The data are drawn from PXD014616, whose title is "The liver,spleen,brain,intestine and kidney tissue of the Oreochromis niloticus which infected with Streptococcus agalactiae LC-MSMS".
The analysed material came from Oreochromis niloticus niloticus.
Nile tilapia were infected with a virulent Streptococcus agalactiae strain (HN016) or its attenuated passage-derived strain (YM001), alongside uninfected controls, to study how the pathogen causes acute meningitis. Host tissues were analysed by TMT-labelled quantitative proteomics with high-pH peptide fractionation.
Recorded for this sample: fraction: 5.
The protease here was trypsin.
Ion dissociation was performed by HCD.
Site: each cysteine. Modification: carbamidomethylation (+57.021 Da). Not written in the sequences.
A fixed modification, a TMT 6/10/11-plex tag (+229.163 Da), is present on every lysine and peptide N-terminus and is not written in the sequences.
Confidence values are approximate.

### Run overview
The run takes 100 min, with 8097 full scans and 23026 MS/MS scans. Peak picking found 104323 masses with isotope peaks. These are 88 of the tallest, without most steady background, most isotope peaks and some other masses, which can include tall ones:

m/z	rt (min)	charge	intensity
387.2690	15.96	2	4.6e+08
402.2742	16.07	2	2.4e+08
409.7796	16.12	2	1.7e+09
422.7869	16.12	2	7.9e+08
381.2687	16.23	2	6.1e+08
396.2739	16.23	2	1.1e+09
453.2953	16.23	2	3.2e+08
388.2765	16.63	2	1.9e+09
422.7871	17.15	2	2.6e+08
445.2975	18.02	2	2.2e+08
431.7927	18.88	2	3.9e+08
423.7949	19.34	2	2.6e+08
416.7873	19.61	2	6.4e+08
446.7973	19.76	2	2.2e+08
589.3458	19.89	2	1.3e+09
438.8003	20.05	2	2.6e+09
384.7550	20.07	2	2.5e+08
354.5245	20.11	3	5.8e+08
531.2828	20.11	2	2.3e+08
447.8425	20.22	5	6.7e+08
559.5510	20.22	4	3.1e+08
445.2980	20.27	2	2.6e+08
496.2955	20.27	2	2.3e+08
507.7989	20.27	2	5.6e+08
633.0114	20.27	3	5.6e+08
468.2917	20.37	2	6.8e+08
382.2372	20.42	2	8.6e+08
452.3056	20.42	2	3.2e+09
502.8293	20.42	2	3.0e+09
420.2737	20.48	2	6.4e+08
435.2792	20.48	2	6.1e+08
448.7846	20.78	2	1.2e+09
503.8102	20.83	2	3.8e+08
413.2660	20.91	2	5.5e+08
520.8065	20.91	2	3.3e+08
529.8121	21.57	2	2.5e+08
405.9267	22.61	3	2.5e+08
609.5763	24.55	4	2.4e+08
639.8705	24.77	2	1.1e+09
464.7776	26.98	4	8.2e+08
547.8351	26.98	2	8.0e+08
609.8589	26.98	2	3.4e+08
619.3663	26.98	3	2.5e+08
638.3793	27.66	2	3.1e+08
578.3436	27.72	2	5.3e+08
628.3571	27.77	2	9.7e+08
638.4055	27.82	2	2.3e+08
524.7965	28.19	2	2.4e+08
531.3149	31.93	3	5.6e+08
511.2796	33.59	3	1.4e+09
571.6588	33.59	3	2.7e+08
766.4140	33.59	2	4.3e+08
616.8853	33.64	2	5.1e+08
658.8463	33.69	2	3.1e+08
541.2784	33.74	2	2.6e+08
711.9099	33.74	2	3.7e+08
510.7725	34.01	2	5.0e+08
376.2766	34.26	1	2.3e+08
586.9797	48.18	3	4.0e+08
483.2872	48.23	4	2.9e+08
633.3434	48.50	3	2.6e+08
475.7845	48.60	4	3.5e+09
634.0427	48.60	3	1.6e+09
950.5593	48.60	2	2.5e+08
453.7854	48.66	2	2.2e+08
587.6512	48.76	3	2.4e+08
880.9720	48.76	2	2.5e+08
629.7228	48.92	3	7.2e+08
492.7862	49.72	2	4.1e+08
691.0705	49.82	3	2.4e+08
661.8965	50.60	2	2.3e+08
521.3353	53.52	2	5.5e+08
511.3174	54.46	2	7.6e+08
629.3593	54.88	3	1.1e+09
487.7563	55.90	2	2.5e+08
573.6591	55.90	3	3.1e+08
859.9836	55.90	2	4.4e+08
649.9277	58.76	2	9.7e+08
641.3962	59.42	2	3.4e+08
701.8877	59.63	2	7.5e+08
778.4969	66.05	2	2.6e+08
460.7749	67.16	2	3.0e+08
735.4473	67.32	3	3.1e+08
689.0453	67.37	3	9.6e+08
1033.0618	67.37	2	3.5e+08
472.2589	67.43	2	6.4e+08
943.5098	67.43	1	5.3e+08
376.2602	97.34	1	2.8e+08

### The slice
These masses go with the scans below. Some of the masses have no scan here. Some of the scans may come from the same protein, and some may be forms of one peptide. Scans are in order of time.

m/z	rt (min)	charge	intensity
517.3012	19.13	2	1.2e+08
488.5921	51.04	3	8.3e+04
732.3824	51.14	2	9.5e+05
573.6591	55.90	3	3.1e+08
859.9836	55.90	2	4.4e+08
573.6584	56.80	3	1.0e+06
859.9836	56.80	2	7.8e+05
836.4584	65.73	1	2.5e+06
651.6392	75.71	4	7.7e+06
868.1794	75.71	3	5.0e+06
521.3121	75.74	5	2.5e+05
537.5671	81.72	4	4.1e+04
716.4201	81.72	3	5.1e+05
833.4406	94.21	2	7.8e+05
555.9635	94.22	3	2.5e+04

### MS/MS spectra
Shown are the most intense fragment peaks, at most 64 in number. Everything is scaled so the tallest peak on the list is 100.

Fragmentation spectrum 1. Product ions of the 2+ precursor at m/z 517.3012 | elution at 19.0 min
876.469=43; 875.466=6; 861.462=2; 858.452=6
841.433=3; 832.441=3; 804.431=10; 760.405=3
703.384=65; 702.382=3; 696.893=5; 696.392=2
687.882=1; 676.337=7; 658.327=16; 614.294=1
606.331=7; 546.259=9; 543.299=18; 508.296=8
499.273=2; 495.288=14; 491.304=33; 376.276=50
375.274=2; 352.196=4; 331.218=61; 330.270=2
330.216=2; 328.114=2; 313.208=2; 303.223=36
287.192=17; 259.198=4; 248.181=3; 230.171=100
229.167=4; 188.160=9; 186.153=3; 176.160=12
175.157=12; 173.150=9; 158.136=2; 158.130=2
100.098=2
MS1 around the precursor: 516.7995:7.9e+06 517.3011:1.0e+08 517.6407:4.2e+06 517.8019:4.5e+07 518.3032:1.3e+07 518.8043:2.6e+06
Peak annotations: no ion series assigned
Proposed peptides: unknown

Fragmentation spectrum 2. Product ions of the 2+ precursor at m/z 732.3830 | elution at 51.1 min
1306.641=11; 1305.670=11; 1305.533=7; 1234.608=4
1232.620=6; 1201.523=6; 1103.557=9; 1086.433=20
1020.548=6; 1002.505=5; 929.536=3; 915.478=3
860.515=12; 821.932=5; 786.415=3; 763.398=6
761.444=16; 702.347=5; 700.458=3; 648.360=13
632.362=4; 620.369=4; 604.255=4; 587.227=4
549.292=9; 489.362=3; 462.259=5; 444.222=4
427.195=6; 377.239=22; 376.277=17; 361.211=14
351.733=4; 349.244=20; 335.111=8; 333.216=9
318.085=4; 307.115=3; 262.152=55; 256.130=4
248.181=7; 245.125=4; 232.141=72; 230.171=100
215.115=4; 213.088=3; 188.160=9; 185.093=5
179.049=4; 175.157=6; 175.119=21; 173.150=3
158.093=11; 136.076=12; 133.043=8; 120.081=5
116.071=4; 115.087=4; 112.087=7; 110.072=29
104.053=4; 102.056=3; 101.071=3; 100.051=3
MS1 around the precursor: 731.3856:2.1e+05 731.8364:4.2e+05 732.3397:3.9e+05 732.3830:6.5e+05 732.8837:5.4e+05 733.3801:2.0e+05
Peak annotations:
175.119 y1+
232.141 y2+
444.222 y4+
604.255 y5+
915.478 y8+
1002.505 y9+
1103.557 y10+
361.211 b1+
462.259 b2+
549.292 b3+
648.360 b4+
761.444 b5+
860.515 b6+
1020.548 b7+
1232.620 b9+
158.093 y1-NH3+
215.115 y2-NH3+
427.195 y4-NH3+
587.227 y5-NH3+
333.216 a1+
620.369 a4+
104.053 Imm-M
112.087 Imm-R-NH3
133.043 Imm-C(cam)
230.171 cleaved tag
Proposed peptides: {"MTSVLVCPDGR": 0.99}
Source protein: Isocitrate dehydrogenase [NADP] (IDH1, A0A669B5M7)

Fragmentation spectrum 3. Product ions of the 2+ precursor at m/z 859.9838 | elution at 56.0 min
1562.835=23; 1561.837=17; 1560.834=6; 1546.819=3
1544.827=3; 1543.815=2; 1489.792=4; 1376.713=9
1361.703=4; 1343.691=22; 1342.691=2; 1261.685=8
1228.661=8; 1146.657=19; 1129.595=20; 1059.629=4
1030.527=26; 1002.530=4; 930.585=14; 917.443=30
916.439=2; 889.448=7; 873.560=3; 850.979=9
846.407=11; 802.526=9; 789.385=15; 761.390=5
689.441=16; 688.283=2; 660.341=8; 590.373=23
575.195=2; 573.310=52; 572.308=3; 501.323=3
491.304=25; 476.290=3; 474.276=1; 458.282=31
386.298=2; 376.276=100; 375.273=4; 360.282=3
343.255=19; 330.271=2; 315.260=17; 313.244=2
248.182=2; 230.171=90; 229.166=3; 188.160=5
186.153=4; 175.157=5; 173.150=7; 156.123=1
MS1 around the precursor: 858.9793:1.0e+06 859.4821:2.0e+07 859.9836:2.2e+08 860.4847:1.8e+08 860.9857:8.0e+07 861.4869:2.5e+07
Peak annotations:
376.276 y1+
491.304 y2+
590.373 y3+
689.441 y4+
802.526 y5+
873.560 y6+
930.585 y7+
1059.629 y8+
1146.657 y9+
1261.685 y10+
1376.713 y11+
343.255 b1+
458.282 b2+
573.310 b3+
660.341 b4+
789.385 b5+
846.407 b6+
917.443 b7+
1030.527 b8+
1129.595 b9+
1228.661 b10+
1343.691 b11+
474.276 y2-NH3+
315.260 a1+
761.390 a5+
889.448 a7+
1002.530 a8+
850.979 prec-H2O++
230.171 cleaved tag
Proposed peptides: {"IDDSEGAIVVDK": 0.99}
Source protein: Cofilin 1 (non-muscle), like (cfl1l, I3JUP2)

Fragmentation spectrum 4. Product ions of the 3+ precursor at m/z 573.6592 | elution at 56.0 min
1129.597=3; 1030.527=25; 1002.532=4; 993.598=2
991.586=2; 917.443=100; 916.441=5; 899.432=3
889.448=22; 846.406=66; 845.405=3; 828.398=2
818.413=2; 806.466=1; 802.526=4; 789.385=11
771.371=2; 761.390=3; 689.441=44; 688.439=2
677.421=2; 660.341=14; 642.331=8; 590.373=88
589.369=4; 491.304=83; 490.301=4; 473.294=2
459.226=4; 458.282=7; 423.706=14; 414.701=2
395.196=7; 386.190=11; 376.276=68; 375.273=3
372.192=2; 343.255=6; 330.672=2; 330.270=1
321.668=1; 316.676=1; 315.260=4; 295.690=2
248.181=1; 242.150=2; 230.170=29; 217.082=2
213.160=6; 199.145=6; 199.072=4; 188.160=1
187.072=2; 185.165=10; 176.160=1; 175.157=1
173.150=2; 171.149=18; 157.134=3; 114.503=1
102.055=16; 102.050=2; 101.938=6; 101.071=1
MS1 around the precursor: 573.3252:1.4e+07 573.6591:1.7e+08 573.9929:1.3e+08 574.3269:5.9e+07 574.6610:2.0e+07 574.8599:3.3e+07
Same neutral mass as scan 3, at another charge and at about the same time. The peaks in common include scan 3's b7+, b8+, b9+, y1+, y2+, y3+, y4+ and y5+.
Peak annotations:
376.276 y1+
491.304 y2+
590.373 y3+
295.690 y3++
689.441 y4+
802.526 y5+
343.255 b1+
458.282 b2+
660.341 b4+
789.385 b5+
846.406 b6+
917.443 b7+
1030.527 b8+
1129.597 b9+
473.294 y2-H2O+
642.331 b4-H2O+
771.371 b5-H2O+
828.398 b6-H2O+
899.432 b7-H2O+
315.260 a1+
761.390 a5+
818.413 a6+
889.448 a7+
1002.532 a8+
171.149 VV-CO internal
185.165 IV-CO internal
187.072 EG internal
199.072 SE-H2O internal
199.145 VV internal
213.160 IV internal
217.082 SE internal
242.150 GAI internal
102.055 Imm-E
230.170 cleaved tag
Proposed peptides: {"IDDSEGAIVVDK": 0.99}
Source protein: Cofilin 1 (non-muscle), like (cfl1l, I3JUP2)

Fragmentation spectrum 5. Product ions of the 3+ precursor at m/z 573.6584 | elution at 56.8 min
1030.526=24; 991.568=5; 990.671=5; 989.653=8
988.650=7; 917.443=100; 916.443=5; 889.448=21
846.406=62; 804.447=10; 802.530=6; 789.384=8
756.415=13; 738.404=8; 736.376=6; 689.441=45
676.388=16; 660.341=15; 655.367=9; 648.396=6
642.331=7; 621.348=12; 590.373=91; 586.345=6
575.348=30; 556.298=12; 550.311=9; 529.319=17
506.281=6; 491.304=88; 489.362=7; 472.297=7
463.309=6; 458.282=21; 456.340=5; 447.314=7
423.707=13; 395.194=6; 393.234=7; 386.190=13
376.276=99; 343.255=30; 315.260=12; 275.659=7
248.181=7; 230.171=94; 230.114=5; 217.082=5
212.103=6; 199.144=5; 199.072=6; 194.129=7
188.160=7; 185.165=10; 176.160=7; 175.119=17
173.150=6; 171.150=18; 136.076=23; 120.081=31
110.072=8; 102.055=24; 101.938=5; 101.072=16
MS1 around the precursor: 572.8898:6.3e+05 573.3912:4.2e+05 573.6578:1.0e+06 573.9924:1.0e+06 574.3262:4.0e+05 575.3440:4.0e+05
Same neutral mass as scan 3, at another charge. Recurring here: scan 3's b6+, b7+, b8+, y1+, y2+, y3+, y4+ and y5+.
Peak annotations:
376.276 y1+
491.304 y2+
590.373 y3+
689.441 y4+
802.530 y5+
343.255 b1+
458.282 b2+
660.341 b4+
789.384 b5+
846.406 b6+
917.443 b7+
1030.526 b8+
642.331 b4-H2O+
315.260 a1+
889.448 a7+
171.150 VV-CO internal
199.072 SE-H2O internal
199.144 VV internal
217.082 SE internal
102.055 Imm-E
230.171 cleaved tag
Proposed peptides: {"IDDSEGAIVVDK": 0.99}
Source protein: Cofilin 1 (non-muscle), like (cfl1l, I3JUP2)

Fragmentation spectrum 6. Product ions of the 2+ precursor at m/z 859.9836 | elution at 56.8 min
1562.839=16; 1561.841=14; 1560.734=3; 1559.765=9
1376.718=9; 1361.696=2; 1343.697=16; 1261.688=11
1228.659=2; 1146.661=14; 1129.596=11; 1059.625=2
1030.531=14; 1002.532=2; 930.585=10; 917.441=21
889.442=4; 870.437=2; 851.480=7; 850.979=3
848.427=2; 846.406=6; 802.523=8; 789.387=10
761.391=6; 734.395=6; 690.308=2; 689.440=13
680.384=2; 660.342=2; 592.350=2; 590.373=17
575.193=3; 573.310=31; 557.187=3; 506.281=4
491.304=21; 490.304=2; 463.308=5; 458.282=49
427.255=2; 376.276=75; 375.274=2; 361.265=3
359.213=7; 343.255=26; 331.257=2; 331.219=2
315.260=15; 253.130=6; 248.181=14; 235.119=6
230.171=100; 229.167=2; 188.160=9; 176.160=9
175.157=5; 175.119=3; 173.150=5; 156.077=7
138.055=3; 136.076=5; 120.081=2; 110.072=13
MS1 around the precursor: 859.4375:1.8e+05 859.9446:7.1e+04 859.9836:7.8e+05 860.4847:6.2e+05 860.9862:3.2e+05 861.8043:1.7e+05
The same precursor as scan 3. Recurring here: scan 3's y3+, y4+, y5+, y7+, y8+, y9+, y10+ and y11+.
Peak annotations:
376.276 y1+
491.304 y2+
590.373 y3+
689.440 y4+
802.523 y5+
930.585 y7+
1059.625 y8+
1146.661 y9+
1261.688 y10+
1376.718 y11+
343.255 b1+
458.282 b2+
573.310 b3+
660.342 b4+
789.387 b5+
846.406 b6+
917.441 b7+
1030.531 b8+
1129.596 b9+
1228.659 b10+
1343.697 b11+
315.260 a1+
761.391 a5+
1002.532 a8+
850.979 prec-H2O++
427.255 IVVD internal
230.171 cleaved tag
Proposed peptides: {"IDDSEGAIVVDK": 0.99}
Source protein: Cofilin 1 (non-muscle), like (cfl1l, I3JUP2)

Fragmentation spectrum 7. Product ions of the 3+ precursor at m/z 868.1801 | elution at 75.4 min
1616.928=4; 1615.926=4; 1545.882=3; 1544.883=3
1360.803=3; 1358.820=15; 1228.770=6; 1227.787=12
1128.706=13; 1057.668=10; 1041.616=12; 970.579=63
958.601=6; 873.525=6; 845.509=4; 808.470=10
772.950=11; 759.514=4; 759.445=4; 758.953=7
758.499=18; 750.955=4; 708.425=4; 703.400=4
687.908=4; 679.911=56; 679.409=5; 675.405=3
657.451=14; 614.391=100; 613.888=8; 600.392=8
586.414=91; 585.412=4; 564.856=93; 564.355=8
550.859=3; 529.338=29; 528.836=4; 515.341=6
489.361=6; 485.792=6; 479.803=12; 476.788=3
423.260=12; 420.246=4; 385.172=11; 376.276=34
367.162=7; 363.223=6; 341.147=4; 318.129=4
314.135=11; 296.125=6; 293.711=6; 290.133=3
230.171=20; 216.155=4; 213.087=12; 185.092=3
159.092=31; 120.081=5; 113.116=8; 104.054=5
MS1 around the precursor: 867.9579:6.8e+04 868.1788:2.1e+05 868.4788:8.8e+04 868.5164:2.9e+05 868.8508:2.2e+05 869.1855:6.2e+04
Peak annotations:
376.276 y1+
489.361 y2+
586.414 y3+
293.711 y3++
657.451 y4+
758.499 y5+
873.525 y6+
970.579 y7+
485.792 y7++
1041.616 y8+
845.509 b3+
423.260 b3++
958.601 b4+
479.803 b4++
1057.668 b5+
529.338 b5++
1128.706 b6+
564.856 b6++
614.391 b7++
1358.820 b8+
679.911 b8++
476.788 y7-H2O++
185.092 PD-CO internal
213.087 PD internal
296.125 PDT-H2O internal
314.135 PDT internal
385.172 APDT internal
104.054 Imm-M
159.092 Imm-W
230.171 cleaved tag
Proposed peptides: {"KEELVAVMW[Oxidation]APDTAPIK selected as M+1": 0.75, "KEELVAVM[Oxidation]WAPDTAPIK selected as M+1": 0.10}
Source protein: Cofilin 1 (non-muscle), like (cfl1l, I3JUP2)

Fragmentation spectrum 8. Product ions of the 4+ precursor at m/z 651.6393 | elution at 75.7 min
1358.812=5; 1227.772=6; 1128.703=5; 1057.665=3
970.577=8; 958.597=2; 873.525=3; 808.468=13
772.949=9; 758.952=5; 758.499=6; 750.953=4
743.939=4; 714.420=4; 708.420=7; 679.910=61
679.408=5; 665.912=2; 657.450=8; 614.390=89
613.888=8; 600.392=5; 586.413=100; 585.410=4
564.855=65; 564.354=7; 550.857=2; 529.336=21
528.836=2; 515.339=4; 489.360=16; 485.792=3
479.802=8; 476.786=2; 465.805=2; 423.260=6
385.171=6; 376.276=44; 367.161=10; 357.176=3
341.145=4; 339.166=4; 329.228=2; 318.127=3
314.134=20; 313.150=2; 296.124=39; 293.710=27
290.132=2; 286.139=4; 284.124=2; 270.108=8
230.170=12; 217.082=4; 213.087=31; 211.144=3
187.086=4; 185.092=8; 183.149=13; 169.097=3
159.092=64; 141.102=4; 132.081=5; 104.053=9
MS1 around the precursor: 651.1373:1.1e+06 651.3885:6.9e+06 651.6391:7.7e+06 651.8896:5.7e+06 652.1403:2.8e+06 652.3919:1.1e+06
Peak annotations:
376.276 y1+
489.360 y2+
586.413 y3+
293.710 y3++
657.450 y4+
329.228 y4++
758.499 y5+
873.525 y6+
423.260 b3++
958.597 b4+
479.802 b4++
1057.665 b5+
529.336 b5++
1128.703 b6+
564.855 b6++
1227.772 b7+
614.390 b7++
1358.812 b8+
679.910 b8++
772.949 b9++
808.468 b10++
141.102 AP-CO internal
169.097 AP internal
183.149 PI-CO internal
185.092 AP[Oxidation] internal
211.144 PI internal
217.082 DT internal
290.132 MW-CO internal
318.127 MW internal
385.171 DTAP internal
104.053 Imm-M
159.092 Imm-W
230.170 cleaved tag
Proposed peptides: {"KEELVAVMWAP[Oxidation]DTAPIK selected as M+2": 0.55, "KEELVAVMW[Oxidation]APDTAPIK selected as M+2": 0.30}
Source protein: Cofilin 1 (non-muscle), like (cfl1l, I3JUP2)

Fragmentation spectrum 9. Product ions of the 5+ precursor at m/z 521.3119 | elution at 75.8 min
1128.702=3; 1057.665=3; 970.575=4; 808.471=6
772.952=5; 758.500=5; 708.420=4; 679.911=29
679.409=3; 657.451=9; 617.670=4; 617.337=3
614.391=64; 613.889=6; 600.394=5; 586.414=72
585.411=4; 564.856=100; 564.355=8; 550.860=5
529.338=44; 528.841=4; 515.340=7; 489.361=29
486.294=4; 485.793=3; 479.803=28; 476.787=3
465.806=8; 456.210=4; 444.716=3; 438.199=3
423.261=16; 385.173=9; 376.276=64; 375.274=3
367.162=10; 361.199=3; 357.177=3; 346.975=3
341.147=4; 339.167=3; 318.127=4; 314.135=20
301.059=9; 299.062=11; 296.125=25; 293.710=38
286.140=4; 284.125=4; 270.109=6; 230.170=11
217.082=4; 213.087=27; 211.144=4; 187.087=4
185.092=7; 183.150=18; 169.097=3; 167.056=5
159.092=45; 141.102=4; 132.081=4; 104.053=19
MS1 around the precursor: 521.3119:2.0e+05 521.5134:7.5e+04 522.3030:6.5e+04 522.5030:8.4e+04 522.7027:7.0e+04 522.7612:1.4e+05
Peak annotations:
376.276 y1+
489.361 y2+
586.414 y3+
293.710 y3++
657.451 y4+
758.500 y5+
423.261 b3++
479.803 b4++
1057.665 b5+
529.338 b5++
1128.702 b6+
564.856 b6++
614.391 b7++
679.911 b8++
772.952 b9++
808.471 b10++
141.102 AP-CO internal
169.097 AP internal
183.150 PI-CO internal
185.092 AP[Oxidation] internal
211.144 PI internal
217.082 DT internal
318.127 MW internal
385.173 DTAP internal
104.053 Imm-M
159.092 Imm-W
230.170 cleaved tag
Proposed peptides: {"KEELVAVMWAP[Oxidation]DTAPIK selected as M+1": 0.60, "KEELVAVMW[Oxidation]APDTAPIK selected as M+1": 0.25, "KEELVAVM[Oxidation]WAPDTAPIK selected as M+1": 0.10}
Source protein: Cofilin 1 (non-muscle), like (cfl1l, I3JUP2)

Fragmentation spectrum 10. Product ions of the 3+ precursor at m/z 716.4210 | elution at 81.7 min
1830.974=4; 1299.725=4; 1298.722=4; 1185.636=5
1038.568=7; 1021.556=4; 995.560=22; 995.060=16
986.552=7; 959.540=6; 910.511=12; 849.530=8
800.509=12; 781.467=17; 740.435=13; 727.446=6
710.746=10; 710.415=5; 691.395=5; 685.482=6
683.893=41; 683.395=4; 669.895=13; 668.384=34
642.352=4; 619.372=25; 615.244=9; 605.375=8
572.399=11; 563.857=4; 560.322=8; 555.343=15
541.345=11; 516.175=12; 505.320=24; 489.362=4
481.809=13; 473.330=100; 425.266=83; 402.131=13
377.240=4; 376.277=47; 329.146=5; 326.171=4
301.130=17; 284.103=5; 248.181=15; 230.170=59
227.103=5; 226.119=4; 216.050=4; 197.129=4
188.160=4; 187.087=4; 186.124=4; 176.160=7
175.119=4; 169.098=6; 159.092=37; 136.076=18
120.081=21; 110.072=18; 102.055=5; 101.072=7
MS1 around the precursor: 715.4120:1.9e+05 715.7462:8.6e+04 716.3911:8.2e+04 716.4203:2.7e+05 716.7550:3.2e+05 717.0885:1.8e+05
Peak annotations:
376.277 y1+
505.320 y2+
668.384 y3+
781.467 y4+
910.511 y5+
1038.568 y6+
1185.636 y7+
1298.722 y8+
377.240 b1+
849.530 b3+
425.266 b3++
481.809 b4++
555.343 b5++
619.372 b6++
683.893 b7++
740.435 b8++
710.415 prec-H2O+++
710.746 prec-NH3+++
101.072 Imm-Q
102.055 Imm-E
120.081 Imm-F
136.076 Imm-Y
230.170 cleaved tag
1299.725 y8+ iso1
Proposed peptides: {"FKDIFQEIYEK": 0.99}
Source protein: Isocitrate dehydrogenase [NADP] (IDH1, A0A669B5M7)

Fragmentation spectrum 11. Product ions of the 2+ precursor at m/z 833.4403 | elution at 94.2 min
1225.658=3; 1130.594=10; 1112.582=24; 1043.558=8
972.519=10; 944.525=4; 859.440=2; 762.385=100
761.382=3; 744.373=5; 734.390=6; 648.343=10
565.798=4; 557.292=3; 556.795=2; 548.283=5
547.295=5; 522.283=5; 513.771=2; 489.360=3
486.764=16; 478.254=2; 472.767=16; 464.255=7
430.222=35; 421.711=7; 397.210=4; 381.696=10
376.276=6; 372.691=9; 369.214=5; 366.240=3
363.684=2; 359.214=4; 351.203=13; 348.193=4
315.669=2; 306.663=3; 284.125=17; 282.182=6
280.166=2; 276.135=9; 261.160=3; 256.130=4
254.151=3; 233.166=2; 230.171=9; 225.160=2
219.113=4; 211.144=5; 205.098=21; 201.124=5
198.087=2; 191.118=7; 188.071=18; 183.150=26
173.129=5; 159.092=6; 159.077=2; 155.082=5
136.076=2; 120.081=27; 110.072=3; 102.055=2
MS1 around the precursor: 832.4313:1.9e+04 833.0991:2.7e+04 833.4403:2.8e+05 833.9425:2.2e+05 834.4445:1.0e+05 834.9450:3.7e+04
Peak annotations:
205.098 y1+
276.135 y2+
359.214 b1+
547.295 b3+
648.343 b4+
762.385 b5+
859.440 b6+
972.519 b7+
1043.558 b8+
1130.594 b9+
744.373 b5-H2O+
1112.582 b9-H2O+
1225.658 b10-H2O+
734.390 a5+
944.525 a7+
159.077 AS internal
173.129 SI-CO internal
183.150 PI-CO internal
191.118 FA-CO internal
201.124 SI internal
211.144 PI internal
219.113 FA internal
233.166 IF-CO internal
261.160 IF internal
282.182 PIA internal
348.193 SIF internal
369.214 PIAS internal
102.055 Imm-E
120.081 Imm-F
159.092 Imm-W
230.171 cleaved tag
Proposed peptides: {"ETSTNPIASIFAW": 0.99}
Source protein: Isocitrate dehydrogenase [NADP] (IDH1, A0A669B5M7)

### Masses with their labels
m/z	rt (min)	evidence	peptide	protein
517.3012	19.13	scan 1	no label	-
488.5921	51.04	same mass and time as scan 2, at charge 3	MTSVLVCPDGR	IDH1
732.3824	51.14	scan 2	MTSVLVCPDGR	IDH1
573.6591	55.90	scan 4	IDDSEGAIVVDK	cfl1l
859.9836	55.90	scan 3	IDDSEGAIVVDK	cfl1l
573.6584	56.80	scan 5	IDDSEGAIVVDK	cfl1l
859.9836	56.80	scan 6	IDDSEGAIVVDK	cfl1l
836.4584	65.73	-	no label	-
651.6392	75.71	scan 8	KEELVAVMWAP[Oxidation]DTAPIK selected as M+2 (site uncertain)	cfl1l
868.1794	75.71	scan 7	KEELVAVMW[Oxidation]APDTAPIK selected as M+1 (site uncertain)	cfl1l
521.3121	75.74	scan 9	KEELVAVMWAP[Oxidation]DTAPIK selected as M+1 (site uncertain)	cfl1l
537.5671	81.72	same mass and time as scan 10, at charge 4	FKDIFQEIYEK	IDH1
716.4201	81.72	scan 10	FKDIFQEIYEK	IDH1
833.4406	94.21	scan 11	ETSTNPIASIFAW	IDH1
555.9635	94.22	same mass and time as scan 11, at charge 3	ETSTNPIASIFAW	IDH1

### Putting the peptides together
- Scans 2, 10 and 11: 3 peptides of Isocitrate dehydrogenase [NADP] (IDH1, A0A669B5M7). These scans cover residues 237-247, 305-315 and 338-350 of its 429 residues.
- Scans 3, 4, 5, 6, 7, 8 and 9: 2 peptides of Cofilin 1 (non-muscle), like (cfl1l, I3JUP2). These scans cover residues 38-49 and 92-108 of its 156 residues.